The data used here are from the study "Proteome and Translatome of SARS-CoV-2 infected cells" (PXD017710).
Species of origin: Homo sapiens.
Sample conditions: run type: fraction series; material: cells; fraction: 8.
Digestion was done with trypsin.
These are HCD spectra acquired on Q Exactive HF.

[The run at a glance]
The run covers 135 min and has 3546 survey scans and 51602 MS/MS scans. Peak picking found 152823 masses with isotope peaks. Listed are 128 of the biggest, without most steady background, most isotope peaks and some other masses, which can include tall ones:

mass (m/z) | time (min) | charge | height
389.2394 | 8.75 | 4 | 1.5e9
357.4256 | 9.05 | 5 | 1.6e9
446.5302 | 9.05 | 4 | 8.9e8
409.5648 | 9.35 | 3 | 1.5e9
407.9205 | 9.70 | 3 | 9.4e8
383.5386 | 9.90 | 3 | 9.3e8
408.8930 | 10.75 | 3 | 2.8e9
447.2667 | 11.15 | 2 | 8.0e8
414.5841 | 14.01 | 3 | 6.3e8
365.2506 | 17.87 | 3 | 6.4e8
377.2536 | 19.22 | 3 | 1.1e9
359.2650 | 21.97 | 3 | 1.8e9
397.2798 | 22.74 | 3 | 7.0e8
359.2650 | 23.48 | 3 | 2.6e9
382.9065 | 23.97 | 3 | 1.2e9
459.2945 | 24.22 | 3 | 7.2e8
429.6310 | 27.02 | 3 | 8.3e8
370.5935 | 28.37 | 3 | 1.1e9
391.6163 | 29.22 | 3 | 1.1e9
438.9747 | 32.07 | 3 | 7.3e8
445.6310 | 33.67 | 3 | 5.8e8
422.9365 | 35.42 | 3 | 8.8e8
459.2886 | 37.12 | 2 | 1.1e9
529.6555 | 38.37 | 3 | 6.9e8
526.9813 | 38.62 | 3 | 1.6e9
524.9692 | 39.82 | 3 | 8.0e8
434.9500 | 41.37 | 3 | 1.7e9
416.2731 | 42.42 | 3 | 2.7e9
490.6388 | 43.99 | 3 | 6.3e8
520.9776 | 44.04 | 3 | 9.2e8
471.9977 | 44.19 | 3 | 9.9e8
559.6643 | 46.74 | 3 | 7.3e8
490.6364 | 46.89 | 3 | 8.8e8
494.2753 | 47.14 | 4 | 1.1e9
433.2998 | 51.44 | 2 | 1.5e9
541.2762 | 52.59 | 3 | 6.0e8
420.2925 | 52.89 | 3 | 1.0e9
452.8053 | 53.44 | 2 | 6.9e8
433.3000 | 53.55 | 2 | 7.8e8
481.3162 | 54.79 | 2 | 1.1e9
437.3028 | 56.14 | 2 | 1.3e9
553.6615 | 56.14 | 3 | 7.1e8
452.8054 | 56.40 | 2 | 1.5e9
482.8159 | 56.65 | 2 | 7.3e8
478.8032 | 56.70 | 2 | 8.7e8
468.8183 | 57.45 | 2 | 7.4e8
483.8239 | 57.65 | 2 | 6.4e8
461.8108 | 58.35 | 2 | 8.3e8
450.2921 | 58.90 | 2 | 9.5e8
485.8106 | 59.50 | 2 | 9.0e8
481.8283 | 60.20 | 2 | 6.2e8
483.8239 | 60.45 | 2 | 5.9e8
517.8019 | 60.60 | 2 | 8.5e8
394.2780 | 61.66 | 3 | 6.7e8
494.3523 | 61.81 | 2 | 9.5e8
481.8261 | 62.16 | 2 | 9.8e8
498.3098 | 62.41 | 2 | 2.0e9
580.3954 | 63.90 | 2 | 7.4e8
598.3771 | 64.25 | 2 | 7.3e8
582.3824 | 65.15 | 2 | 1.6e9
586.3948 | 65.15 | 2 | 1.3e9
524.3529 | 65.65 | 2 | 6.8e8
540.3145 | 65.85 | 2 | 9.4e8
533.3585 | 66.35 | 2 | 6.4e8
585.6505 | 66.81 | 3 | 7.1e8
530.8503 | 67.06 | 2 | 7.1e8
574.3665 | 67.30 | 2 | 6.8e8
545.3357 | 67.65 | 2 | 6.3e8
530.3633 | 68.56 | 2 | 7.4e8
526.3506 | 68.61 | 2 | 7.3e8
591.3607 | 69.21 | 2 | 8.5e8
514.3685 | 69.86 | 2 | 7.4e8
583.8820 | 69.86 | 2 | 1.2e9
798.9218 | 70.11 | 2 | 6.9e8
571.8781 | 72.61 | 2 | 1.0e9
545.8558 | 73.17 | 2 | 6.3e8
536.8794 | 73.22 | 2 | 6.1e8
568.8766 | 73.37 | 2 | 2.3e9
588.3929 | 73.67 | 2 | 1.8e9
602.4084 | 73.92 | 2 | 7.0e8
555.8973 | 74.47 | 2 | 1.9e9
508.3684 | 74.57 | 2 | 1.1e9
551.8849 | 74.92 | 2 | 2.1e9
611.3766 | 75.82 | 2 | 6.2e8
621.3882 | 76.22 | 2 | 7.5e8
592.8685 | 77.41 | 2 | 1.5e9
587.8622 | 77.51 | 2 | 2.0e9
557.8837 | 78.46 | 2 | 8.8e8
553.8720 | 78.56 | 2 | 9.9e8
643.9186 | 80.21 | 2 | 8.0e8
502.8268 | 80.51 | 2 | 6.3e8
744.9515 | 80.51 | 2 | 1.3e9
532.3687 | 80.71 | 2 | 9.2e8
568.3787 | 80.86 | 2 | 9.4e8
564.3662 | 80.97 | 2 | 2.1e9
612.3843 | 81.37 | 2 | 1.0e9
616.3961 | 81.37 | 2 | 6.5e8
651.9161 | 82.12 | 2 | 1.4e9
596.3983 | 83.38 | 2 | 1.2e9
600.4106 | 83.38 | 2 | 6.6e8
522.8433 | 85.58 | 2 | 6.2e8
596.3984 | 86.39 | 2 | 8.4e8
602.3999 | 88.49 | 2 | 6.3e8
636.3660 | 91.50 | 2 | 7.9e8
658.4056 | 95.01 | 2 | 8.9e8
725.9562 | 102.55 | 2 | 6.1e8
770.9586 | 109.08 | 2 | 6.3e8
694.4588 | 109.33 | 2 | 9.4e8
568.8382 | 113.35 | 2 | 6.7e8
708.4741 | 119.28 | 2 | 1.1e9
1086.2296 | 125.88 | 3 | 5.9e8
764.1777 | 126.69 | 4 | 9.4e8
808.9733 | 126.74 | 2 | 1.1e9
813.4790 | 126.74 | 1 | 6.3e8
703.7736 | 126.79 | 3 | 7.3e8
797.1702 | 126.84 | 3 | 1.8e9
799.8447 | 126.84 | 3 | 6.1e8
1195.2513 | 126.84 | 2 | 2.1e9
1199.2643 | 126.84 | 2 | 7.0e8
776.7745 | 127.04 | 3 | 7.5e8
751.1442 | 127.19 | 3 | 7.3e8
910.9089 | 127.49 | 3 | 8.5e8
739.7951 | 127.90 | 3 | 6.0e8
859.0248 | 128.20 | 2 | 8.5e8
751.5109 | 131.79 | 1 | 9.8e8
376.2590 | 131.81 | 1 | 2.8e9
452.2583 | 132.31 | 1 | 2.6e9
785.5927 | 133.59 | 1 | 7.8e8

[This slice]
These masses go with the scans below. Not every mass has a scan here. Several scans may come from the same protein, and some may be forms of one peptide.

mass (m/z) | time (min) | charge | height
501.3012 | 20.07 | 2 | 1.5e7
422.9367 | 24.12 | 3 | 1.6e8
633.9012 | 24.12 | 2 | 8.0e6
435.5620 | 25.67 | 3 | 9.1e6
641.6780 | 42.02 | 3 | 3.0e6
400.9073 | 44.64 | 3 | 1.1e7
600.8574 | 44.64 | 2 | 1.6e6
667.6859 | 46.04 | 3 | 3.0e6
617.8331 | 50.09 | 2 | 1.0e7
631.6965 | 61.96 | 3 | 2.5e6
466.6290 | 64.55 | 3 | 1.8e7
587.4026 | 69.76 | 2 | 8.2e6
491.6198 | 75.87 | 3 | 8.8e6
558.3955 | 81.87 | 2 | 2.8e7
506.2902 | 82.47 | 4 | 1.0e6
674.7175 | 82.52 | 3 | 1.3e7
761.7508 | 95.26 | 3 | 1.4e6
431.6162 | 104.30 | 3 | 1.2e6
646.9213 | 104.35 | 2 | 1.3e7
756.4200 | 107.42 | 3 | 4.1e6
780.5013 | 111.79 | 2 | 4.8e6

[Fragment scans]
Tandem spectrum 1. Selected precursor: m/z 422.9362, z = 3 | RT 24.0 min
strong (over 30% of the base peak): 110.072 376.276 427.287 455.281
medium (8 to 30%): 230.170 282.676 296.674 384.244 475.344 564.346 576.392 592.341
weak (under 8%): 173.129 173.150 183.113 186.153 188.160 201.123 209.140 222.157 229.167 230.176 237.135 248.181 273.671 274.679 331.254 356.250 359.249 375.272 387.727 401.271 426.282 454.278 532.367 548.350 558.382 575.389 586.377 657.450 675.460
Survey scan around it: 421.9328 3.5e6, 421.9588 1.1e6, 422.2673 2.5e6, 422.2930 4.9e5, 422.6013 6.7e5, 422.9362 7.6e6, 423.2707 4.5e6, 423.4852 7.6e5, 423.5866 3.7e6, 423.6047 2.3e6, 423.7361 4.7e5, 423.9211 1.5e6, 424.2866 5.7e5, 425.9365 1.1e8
Candidate sequences:
1. [TMT6plex]-PGAHVTVK[TMT6plex]: 0.99
Protein: Heterogeneous nuclear ribonucleoproteins A2/B1 (HNRNPA2B1, P22626)
Explained peaks: 110.072 imm. H; 173.129 internal VT-CO; 183.113 internal VT-H2O; 201.123 internal VT; 209.140 internal HV-CO; 230.170 whole tag; 237.135 internal HV; 296.674 b4^2+; 356.250 a2; 359.249 y1-NH3; 376.276 y1; 384.244 b2; 387.727 b6-H2O^2+; 427.287 a3; 455.281 b3; 475.344 y2; 558.382 y3-H2O; 564.346 a4; 576.392 y3; 592.341 b4; 657.450 y4-H2O; 675.460 y4

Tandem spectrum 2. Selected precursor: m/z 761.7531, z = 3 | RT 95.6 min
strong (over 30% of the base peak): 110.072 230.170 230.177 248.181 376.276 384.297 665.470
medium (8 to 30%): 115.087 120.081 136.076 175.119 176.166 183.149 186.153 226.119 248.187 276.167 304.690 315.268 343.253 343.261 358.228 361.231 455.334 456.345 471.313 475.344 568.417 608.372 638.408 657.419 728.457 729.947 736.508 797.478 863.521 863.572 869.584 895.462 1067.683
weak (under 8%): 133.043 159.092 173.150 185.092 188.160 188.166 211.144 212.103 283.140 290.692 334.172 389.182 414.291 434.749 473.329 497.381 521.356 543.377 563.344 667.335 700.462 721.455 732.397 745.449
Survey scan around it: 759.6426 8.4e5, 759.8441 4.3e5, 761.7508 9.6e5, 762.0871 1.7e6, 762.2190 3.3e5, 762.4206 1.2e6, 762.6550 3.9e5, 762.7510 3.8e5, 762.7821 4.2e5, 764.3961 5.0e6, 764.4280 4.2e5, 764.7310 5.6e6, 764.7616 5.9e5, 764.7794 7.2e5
Candidate sequences:
1. [TMT6plex]-QIHLM[Oxidation]NSFGFPQYVK[TMT6plex]: 0.99
Protein: Origin recognition complex subunit 4 (ORC4, O43929)
Explained peaks: 110.072 imm. H; 120.081 imm. F; 136.076 imm. Y; 230.170 whole tag; 304.690 b3^2+; 358.228 b1; 361.231 b4^2+; 376.276 y1; 389.182 internal PQY; 434.749 b5^2+; 471.313 b2; 475.344 y2; 608.372 b3; 638.408 y3; 721.455 b4; 863.521 y5

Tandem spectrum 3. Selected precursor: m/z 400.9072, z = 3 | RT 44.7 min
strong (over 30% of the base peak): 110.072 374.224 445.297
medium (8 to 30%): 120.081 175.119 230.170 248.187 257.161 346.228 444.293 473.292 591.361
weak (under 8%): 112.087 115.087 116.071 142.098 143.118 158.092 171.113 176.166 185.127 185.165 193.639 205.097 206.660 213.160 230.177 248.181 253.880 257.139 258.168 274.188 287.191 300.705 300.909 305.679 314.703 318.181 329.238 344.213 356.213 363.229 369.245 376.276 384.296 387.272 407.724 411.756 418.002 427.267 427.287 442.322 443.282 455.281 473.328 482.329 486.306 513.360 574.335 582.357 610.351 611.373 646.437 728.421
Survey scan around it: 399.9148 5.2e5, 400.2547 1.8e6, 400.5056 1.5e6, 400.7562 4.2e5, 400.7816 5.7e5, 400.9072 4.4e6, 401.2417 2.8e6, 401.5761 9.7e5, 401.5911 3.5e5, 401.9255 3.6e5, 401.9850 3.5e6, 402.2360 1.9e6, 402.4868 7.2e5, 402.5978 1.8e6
Candidate sequences:
1. [TMT6plex]-GSVHFGLVR: 0.99
Protein: (E3-independent) E2 ubiquitin-conjugating enzyme (UBE2O, Q9C0C9)
Explained peaks: 110.072 imm. H; 112.087 imm. R-NH3; 120.081 imm. F; 143.118 internal GL-CO; 158.092 y1-NH3; 171.113 internal GL; 175.119 y1; 185.165 internal LV-CO; 205.097 internal FG; 213.160 internal LV; 230.170 whole tag; 257.161 y2-NH3; 274.188 y2; 287.191 b1; 305.679 b4^2+; 318.181 internal FGL; 346.228 a2; 356.213 b2-H2O; 374.224 b2; 387.272 y3; 407.724 b6^2+; 427.267 y4-NH3; 444.293 y4; 445.297 a3; 455.281 b3-H2O; 473.292 b3; 574.335 y5-NH3; 582.357 a4; 591.361 y5; 610.351 b4; 728.421 y6

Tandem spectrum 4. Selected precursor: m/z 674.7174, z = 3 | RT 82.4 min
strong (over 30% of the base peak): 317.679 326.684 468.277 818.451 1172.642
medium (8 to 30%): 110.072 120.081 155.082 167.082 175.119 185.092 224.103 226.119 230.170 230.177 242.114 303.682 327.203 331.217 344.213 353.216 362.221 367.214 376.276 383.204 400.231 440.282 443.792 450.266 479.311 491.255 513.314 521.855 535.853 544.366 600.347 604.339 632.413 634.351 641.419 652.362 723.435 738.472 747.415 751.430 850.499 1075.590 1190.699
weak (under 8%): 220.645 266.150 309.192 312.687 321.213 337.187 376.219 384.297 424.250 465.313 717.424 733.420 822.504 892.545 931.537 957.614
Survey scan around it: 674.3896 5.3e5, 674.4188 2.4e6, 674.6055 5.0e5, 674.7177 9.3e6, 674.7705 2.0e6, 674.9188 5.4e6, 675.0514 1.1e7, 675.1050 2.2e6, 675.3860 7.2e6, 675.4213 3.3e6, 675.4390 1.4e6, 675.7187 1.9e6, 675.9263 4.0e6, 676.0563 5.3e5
Candidate sequences:
1. [TMT6plex]-THPSVVPGSIAFSLPQR: 0.99
Protein: Vesicle-fusing ATPase (NSF, P46459)
Explained peaks: 110.072 imm. H; 120.081 imm. F; 155.082 internal PG; 167.082 internal PS-H2O; 175.119 y1; 185.092 internal PS; 224.103 internal PGS-H2O; 226.119 internal PQ; 230.170 whole tag; 242.114 internal PGS; 317.679 b4-H2O^2+; 326.684 b4^2+; 331.217 b1; 353.216 internal VVPG; 367.214 b5-H2O^2+; 376.219 b5^2+; 383.204 y3-NH3; 400.231 y3; 440.282 a2; 450.266 b2-H2O; 468.277 b2; 513.314 y4; 600.347 y5; 634.351 b4-H2O; 652.362 b4; 723.435 a5; 733.420 b5-H2O; 747.415 y6; 751.430 b5; 818.451 y7; 822.504 a6; 850.499 b6; 931.537 y8; 1075.590 y10; 1172.642 y11

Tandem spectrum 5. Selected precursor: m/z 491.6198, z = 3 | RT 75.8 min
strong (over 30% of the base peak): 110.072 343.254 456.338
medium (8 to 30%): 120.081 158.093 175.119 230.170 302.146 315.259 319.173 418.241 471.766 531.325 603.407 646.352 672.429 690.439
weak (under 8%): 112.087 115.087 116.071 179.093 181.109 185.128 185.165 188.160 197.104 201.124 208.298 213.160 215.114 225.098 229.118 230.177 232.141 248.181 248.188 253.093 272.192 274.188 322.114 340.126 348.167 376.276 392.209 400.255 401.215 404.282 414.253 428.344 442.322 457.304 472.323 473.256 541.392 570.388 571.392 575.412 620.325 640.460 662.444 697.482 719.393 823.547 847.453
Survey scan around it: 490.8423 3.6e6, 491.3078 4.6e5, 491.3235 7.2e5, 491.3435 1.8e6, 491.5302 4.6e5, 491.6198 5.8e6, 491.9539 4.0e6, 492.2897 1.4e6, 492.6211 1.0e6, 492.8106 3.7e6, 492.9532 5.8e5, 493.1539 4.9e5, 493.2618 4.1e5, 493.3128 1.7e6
Candidate sequences:
1. [TMT6plex]-LLFSHDLVSGR: 0.99
Protein: (E3-independent) E2 ubiquitin-conjugating enzyme (UBE2O, Q9C0C9)
Explained peaks: 110.072 imm. H; 112.087 imm. R-NH3; 120.081 imm. F; 158.093 y1-NH3; 175.119 y1; 185.165 internal LV-CO; 197.104 internal SH-CO; 201.124 internal DL-CO; 213.160 internal LV; 215.114 y2-NH3; 225.098 internal SH; 229.118 internal DL; 230.170 whole tag; 232.141 y2; 253.093 internal HD; 302.146 y3-NH3; 315.259 a1; 319.173 y3; 322.114 internal SHD-H2O; 340.126 internal SHD; 343.254 b1; 392.209 y7^2+; 401.215 y4-NH3; 414.253 b5^2+; 418.241 y4; 428.344 a2; 456.338 b2; 471.766 b6^2+; 531.325 y5; 575.412 a3; 603.407 b3; 646.352 y6; 662.444 a4; 672.429 b4-H2O; 690.439 b4

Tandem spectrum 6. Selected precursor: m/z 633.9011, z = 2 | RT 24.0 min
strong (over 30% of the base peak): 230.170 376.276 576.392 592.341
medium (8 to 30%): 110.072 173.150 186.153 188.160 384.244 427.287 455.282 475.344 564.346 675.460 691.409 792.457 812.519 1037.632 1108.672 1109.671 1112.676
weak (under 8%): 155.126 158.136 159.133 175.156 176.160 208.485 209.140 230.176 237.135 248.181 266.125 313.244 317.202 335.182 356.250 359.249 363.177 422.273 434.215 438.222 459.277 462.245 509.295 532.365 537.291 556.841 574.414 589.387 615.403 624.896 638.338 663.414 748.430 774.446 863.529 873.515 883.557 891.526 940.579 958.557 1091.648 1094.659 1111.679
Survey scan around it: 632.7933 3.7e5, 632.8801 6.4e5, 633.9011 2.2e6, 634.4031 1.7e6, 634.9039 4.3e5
The same neutral mass as scan 1, in a different charge state and at about the same time. Recurring here: scan 1's b2, b3, b4, y1, y2, y3 and y4.
Candidate sequences:
1. [TMT6plex]-PGAHVTVK[TMT6plex]: 0.99
Protein: Heterogeneous nuclear ribonucleoproteins A2/B1 (HNRNPA2B1, P22626)
Explained peaks: 110.072 imm. H; 209.140 internal HV-CO; 230.170 whole tag; 237.135 internal HV; 266.125 internal GAH; 356.250 a2; 359.249 y1-NH3; 376.276 y1; 384.244 b2; 427.287 a3; 455.282 b3; 475.344 y2; 564.346 a4; 576.392 y3; 592.341 b4; 624.896 p-H2O^2+; 663.414 a5; 675.460 y4; 691.409 b5; 774.446 b6-H2O; 792.457 b6; 812.519 y5; 863.529 a7; 873.515 b7-H2O; 883.557 y6; 891.526 b7; 940.579 y7

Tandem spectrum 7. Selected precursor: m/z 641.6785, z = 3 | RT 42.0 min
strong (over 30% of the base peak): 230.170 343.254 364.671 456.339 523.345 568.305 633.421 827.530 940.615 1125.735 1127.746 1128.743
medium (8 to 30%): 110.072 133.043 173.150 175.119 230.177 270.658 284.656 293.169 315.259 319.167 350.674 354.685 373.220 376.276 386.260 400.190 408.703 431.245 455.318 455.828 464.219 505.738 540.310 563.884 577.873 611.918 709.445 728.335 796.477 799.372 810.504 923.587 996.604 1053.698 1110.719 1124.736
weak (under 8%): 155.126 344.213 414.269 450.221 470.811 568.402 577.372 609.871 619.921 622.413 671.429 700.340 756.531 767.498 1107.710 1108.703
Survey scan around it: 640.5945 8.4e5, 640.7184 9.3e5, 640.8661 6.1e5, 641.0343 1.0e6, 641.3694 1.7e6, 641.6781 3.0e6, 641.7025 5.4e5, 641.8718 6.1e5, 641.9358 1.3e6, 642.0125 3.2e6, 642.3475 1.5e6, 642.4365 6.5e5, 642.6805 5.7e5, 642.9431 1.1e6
Candidate sequences:
1. [TMT6plex]-NSHC[Carbamidomethyl]AQTVSSVFK[TMT6plex]: 0.99
Protein: HEAT repeat-containing protein 1 (HEATR1, Q9H583)
Explained peaks: 110.072 imm. H; 133.043 imm. C(cam); 230.170 whole tag; 284.656 b3^2+; 344.213 b1; 364.671 b4^2+; 376.276 y1; 400.190 b5^2+; 431.245 b2; 464.219 b6^2+; 505.738 b7-H2O^2+; 523.345 y2; 540.310 a3; 568.305 b3; 622.413 y3; 700.340 a4; 709.445 y4; 728.335 b4; 796.477 y5; 799.372 b5

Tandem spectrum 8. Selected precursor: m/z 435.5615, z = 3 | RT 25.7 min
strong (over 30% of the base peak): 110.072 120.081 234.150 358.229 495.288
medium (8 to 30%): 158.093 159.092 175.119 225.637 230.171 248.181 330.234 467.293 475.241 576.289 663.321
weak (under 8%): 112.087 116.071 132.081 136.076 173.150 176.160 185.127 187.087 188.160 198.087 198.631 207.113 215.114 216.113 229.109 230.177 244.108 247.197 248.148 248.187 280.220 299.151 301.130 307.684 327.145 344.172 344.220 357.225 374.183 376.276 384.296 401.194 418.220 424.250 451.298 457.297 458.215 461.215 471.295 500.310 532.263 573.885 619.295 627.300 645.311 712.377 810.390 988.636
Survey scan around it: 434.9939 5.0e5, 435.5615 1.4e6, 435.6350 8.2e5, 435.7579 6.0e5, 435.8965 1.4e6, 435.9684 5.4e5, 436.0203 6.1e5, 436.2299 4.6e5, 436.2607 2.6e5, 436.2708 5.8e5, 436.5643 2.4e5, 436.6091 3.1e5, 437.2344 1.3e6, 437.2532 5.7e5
Candidate sequences:
1. [TMT6plex]-QHFSTGGWR: 0.99
Protein: (E3-independent) E2 ubiquitin-conjugating enzyme (UBE2O, Q9C0C9)
Explained peaks: 110.072 imm. H; 112.087 imm. R-NH3; 120.081 imm. F; 158.093 y1-NH3; 159.092 imm. W; 175.119 y1; 216.113 internal GW-CO; 230.171 whole tag; 244.108 internal GW; 248.148 b2^2+; 301.130 internal GGW; 330.234 a1; 344.172 y2-NH3; 358.229 b1; 401.194 y3-NH3; 418.220 y3; 458.215 y4-NH3; 467.293 a2; 475.241 y4; 495.288 b2; 576.289 y5; 645.311 y6-H2O; 663.321 y6; 810.390 y7

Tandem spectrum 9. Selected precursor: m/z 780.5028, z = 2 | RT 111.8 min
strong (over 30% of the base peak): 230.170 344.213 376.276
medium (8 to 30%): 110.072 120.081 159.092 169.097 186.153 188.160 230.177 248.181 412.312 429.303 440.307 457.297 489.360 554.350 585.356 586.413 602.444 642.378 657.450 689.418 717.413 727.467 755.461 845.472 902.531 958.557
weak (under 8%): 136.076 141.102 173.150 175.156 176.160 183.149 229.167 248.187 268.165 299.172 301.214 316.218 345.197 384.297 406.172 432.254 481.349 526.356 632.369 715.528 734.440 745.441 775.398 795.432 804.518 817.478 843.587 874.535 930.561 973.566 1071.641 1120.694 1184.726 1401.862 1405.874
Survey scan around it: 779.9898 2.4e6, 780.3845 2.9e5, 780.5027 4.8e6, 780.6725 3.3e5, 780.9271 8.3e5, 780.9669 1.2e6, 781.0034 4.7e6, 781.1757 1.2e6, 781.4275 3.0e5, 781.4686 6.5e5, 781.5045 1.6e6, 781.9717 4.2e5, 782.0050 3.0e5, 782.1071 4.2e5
Candidate sequences:
1. [TMT6plex]-PLNYQILLK[TMT6plex]: 0.99
Protein: HEAT repeat-containing protein 1 (HEATR1, Q9H583)
Explained peaks: 136.076 imm. Y; 230.170 whole tag; 376.276 y1; 406.172 internal NYQ; 412.312 a2; 440.307 b2; 489.360 y2; 526.356 a3; 554.350 b3; 602.444 y3; 689.418 a4; 715.528 y4; 717.413 b4; 817.478 a5; 843.587 y5; 845.472 b5; 930.561 a6; 958.557 b6; 1071.641 b7; 1120.694 y7; 1184.726 b8

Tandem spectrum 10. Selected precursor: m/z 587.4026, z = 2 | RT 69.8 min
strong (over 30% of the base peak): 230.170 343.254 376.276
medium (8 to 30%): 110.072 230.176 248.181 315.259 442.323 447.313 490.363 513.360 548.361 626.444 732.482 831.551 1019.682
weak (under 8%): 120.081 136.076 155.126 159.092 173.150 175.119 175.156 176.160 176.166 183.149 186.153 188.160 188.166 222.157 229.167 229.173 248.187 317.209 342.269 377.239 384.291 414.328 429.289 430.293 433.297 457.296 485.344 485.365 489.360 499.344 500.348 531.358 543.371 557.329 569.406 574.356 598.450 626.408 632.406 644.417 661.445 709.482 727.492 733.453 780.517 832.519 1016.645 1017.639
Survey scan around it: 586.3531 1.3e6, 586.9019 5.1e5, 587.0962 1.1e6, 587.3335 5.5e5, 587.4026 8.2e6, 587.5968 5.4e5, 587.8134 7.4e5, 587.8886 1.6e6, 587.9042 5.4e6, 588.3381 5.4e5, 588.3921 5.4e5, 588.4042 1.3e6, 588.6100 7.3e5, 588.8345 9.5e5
Candidate sequences:
1. [TMT6plex]-IVALTAK[TMT6plex]: 0.99
Protein: Homologous-pairing protein 2 homolog (PSMC3IP, Q9P2W1)
Explained peaks: 230.170 whole tag; 315.259 a1; 343.254 b1; 376.276 y1; 414.328 a2; 442.323 b2; 447.313 y2; 485.365 a3; 513.360 b3; 548.361 y3; 598.450 a4; 626.444 b4; 644.417 y4-NH3; 661.445 y4; 709.482 b5-H2O; 727.492 b5; 732.482 y5; 780.517 b6-H2O; 831.551 y6

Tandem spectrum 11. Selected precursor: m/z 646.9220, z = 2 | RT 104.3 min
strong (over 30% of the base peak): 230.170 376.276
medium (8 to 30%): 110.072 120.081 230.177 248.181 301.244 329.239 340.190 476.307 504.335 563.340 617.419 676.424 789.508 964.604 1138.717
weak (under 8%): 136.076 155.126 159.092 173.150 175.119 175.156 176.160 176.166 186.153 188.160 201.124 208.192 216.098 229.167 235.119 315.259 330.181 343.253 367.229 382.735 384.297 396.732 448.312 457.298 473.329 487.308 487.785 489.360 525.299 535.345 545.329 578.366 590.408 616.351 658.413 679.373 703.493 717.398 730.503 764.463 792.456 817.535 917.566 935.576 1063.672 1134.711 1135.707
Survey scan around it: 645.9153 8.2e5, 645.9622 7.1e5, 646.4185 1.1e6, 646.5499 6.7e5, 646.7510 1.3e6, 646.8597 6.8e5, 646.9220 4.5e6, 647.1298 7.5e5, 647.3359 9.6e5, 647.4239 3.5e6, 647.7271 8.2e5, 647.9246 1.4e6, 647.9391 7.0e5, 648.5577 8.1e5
Candidate sequences:
1. [TMT6plex]-VFSLLQK[TMT6plex]: 0.99
Protein: HEAT repeat-containing protein 1 (HEATR1, Q9H583)
Explained peaks: 120.081 imm. F; 201.124 internal SL; 230.170 whole tag; 301.244 a1; 329.239 b1; 376.276 y1; 448.312 a2; 476.307 b2; 487.308 y2-NH3; 504.335 y2; 535.345 a3; 545.329 b3-H2O; 563.340 b3; 617.419 y3; 658.413 b4-H2O; 676.424 b4; 730.503 y4; 789.508 b5; 817.535 y5; 917.566 b6; 964.604 y6

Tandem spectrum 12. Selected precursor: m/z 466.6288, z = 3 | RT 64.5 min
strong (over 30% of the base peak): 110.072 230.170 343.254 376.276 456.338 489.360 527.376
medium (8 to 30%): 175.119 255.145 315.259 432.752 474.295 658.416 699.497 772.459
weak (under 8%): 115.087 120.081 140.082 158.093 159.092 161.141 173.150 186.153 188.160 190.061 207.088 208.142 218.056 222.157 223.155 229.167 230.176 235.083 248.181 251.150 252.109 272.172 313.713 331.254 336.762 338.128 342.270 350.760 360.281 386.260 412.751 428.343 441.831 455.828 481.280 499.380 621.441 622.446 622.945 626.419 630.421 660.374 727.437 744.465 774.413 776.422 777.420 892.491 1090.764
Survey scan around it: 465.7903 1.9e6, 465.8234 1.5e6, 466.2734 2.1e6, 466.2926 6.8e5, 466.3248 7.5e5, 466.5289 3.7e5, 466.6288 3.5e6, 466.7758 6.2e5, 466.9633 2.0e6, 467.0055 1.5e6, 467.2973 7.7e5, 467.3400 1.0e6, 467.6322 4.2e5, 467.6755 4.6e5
Candidate sequences:
1. [TMT6plex]-ILAMNHLK[TMT6plex]: 0.99
Protein: HEAT repeat-containing protein 1 (HEATR1, Q9H583)
Explained peaks: 110.072 imm. H; 223.155 internal HL-CO; 230.170 whole tag; 251.150 internal HL; 252.109 internal NH; 313.713 y3^2+; 315.259 a1; 343.254 b1; 376.276 y1; 428.343 a2; 456.338 b2; 489.360 y2; 499.380 a3; 527.376 b3; 626.419 y3; 630.421 a4; 658.416 b4; 744.465 a5; 772.459 b5; 892.491 b6-NH3

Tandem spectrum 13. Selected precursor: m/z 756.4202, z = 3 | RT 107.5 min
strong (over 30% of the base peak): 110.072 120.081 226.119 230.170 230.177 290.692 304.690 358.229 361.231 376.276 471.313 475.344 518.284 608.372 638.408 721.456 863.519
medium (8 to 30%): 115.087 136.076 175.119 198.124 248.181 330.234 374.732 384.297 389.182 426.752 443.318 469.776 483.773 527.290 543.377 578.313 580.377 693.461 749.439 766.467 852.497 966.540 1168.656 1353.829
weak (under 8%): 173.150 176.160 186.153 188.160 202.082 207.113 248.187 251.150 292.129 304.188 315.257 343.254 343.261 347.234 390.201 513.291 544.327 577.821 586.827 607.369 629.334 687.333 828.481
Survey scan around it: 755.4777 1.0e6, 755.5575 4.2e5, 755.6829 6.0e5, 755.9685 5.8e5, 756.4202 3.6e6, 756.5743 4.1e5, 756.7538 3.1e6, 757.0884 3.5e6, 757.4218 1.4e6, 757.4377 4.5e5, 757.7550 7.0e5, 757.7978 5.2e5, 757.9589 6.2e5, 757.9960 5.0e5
Compared with scan 2, the neutral mass is about 16.00 Da lighter. Shared peaks include scan 2's b3, b3^2+, b4, b4^2+, y1, y2, y3 and y5. Moved by the same mass, divided by the ion's charge: that scan's b5^2+ to 426.752.
Candidate sequences:
1. [TMT6plex]-QIHLMNSFGFPQYVK[TMT6plex]: 0.99
Protein: Origin recognition complex subunit 4 (ORC4, O43929)
Explained peaks: 110.072 imm. H; 120.081 imm. F; 136.076 imm. Y; 198.124 internal PQ-CO; 202.082 internal NS; 226.119 internal PQ; 230.170 whole tag; 251.150 internal IH; 292.129 internal QY; 304.690 b3^2+; 330.234 a1; 358.229 b1; 361.231 b4^2+; 376.276 y1; 389.182 internal PQY; 426.752 b5^2+; 443.318 a2; 471.313 b2; 475.344 y2; 483.773 b6^2+; 518.284 b7-H2O^2+; 527.290 b7^2+; 580.377 a3; 608.372 b3; 629.334 b9^2+; 638.408 y3; 693.461 a4; 721.456 b4; 749.439 y4-NH3; 766.467 y4; 852.497 b5; 863.519 y5; 966.540 b6

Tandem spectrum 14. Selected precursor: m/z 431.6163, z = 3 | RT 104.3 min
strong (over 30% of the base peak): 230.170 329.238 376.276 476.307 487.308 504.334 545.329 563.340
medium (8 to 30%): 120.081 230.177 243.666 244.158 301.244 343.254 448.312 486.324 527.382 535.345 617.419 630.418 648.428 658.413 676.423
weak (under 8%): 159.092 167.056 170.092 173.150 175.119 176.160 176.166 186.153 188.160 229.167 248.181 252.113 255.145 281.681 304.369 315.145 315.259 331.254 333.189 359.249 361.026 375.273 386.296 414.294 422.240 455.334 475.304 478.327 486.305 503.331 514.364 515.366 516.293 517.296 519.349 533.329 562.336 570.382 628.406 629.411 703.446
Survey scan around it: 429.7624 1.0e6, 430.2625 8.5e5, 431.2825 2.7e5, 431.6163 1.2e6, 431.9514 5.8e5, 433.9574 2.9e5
The same neutral mass as scan 11, in a different charge state and at about the same time. Shared peaks include that scan's b1, b2, b3, b4, y1, y2 and y3.
Candidate sequences:
1. [TMT6plex]-VFSLLQK[TMT6plex]: 0.99
Protein: HEAT repeat-containing protein 1 (HEATR1, Q9H583)
Explained peaks: 120.081 imm. F; 230.170 whole tag; 244.158 y2-NH3^2+; 301.244 a1; 329.238 b1; 359.249 y1-NH3; 376.276 y1; 448.312 a2; 476.307 b2; 486.324 y2-H2O; 487.308 y2-NH3; 504.334 y2; 535.345 a3; 545.329 b3-H2O; 563.340 b3; 617.419 y3; 648.428 a4; 658.413 b4-H2O; 676.423 b4

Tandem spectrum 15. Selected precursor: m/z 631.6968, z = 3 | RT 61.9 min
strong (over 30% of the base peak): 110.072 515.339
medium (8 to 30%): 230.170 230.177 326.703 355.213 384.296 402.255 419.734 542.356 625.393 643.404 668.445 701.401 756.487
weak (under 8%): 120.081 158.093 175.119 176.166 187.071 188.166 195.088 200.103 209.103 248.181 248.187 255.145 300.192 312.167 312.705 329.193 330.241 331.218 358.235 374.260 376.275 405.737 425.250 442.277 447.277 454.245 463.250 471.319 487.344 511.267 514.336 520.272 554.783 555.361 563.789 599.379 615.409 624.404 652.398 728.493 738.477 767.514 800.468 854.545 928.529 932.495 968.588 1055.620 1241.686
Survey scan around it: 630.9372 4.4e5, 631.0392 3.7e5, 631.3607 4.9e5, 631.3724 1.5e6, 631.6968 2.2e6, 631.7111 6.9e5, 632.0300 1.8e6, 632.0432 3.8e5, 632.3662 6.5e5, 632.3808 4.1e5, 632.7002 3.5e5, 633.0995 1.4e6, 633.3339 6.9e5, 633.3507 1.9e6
Candidate sequences:
1. [TMT6plex]-TALHGESNSVLIIGPR: 0.99
Protein: Origin recognition complex subunit 4 (ORC4, O43929)
Explained peaks: 110.072 imm. H; 158.093 y1-NH3; 175.119 y1; 187.071 internal GE; 195.088 internal HG; 230.170 whole tag; 255.145 y2-NH3; 300.192 internal SVL; 312.167 y3-NH3; 326.703 b4^2+; 329.193 y3; 331.218 b1; 355.213 b5^2+; 374.260 a2; 402.255 b2; 419.734 b6^2+; 425.250 y4-NH3; 442.277 y4; 454.245 b7-H2O^2+; 463.250 b7^2+; 487.344 a3; 511.267 b8-H2O^2+; 515.339 b3; 520.272 b8^2+; 554.783 b9-H2O^2+; 555.361 y5; 563.789 b9^2+; 624.404 a4; 652.398 b4; 668.445 y6; 767.514 y7; 854.545 y8; 968.588 y9; 1055.620 y10; 1241.686 y12

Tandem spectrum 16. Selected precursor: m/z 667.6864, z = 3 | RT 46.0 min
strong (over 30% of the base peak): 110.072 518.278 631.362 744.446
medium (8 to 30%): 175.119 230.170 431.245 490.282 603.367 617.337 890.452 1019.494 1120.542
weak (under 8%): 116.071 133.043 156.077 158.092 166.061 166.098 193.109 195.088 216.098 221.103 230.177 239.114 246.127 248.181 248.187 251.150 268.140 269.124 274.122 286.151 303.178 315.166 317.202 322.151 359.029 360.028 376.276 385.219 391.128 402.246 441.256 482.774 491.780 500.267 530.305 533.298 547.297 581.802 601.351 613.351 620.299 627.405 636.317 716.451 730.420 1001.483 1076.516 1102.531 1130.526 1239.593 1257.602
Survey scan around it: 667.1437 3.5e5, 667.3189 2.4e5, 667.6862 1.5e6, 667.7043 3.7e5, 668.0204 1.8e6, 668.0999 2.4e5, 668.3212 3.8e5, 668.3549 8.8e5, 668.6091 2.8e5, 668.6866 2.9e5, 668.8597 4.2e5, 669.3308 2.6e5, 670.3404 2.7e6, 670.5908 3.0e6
Candidate sequences:
1. [TMT6plex]-SNSLIHTEC[Carbamidomethyl]LSQVQR: 0.99
Protein: Origin recognition complex subunit 4 (ORC4, O43929)
Explained peaks: 110.072 imm. H; 133.043 imm. C(cam); 158.092 y1-NH3; 175.119 y1; 216.098 internal SQ; 221.103 internal HT-H2O; 230.170 whole tag; 239.114 internal HT; 246.127 internal C[Carbamidomethyl]L-CO; 251.150 internal IH; 274.122 internal C[Carbamidomethyl]L; 286.151 y2-NH3; 303.178 y2; 315.166 internal NSL; 317.202 b1; 385.219 y3-NH3; 391.128 internal TEC[Carbamidomethyl]; 402.246 y3; 431.245 b2; 441.256 b6^2+; 482.774 b7-H2O^2+; 490.282 a3; 491.780 b7^2+; 500.267 b3-H2O; 518.278 b3; 530.305 y4; 547.297 b8-H2O^2+; 603.367 a4; 613.351 b4-H2O; 617.337 y5; 620.299 y10-H2O^2+; 631.362 b4; 636.317 b9^2+; 716.451 a5; 730.420 y6; 744.446 b5; 890.452 y7; 1001.483 y8-H2O; 1019.494 y8; 1102.531 y9-H2O; 1120.542 y9; 1239.593 y10-H2O; 1257.602 y10

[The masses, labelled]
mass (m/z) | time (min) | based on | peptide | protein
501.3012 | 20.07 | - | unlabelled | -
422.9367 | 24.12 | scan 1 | [TMT6plex]-PGAHVTVK[TMT6plex] | HNRNPA2B1
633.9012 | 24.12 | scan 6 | [TMT6plex]-PGAHVTVK[TMT6plex] | HNRNPA2B1
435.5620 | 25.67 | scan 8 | [TMT6plex]-QHFSTGGWR | UBE2O
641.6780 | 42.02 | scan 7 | [TMT6plex]-NSHC[Carbamidomethyl]AQTVSSVFK[TMT6plex] | HEATR1
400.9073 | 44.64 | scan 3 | [TMT6plex]-GSVHFGLVR | UBE2O
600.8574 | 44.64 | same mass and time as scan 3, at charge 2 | [TMT6plex]-GSVHFGLVR | UBE2O
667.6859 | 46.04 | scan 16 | [TMT6plex]-SNSLIHTEC[Carbamidomethyl]LSQVQR | ORC4
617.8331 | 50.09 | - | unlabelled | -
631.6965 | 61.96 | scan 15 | [TMT6plex]-TALHGESNSVLIIGPR | ORC4
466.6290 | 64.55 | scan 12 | [TMT6plex]-ILAMNHLK[TMT6plex] | HEATR1
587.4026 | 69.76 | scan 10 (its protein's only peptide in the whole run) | [TMT6plex]-IVALTAK[TMT6plex] | PSMC3IP (rests on one peptide)
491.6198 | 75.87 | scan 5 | [TMT6plex]-LLFSHDLVSGR | UBE2O
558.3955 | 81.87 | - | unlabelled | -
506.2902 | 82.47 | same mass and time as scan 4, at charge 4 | [TMT6plex]-THPSVVPGSIAFSLPQR | NSF
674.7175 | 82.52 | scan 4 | [TMT6plex]-THPSVVPGSIAFSLPQR | NSF
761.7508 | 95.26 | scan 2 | [TMT6plex]-QIHLM[Oxidation]NSFGFPQYVK[TMT6plex] | ORC4
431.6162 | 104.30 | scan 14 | [TMT6plex]-VFSLLQK[TMT6plex] | HEATR1
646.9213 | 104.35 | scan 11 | [TMT6plex]-VFSLLQK[TMT6plex] | HEATR1
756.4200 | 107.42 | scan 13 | [TMT6plex]-QIHLMNSFGFPQYVK[TMT6plex] | ORC4
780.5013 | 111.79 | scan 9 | [TMT6plex]-PLNYQILLK[TMT6plex] | HEATR1

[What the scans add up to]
- Scans 2, 13, 15 and 16: 3 peptides of Origin recognition complex subunit 4 (ORC4, O43929). These scans cover residues 8-22, 54-69 and 214-228 of its 436 residues.
- Scans 3, 5 and 8: 3 peptides of (E3-independent) E2 ubiquitin-conjugating enzyme (UBE2O, Q9C0C9). These scans cover residues 59-69, 72-80 and 1129-1137 of its 1292 residues.
- Scans 7, 9, 11, 12 and 14: 4 peptides of HEAT repeat-containing protein 1 (HEATR1, Q9H583). These scans cover residues 496-503, 729-735, 1140-1152 and 2064-2072 of its 2144 residues.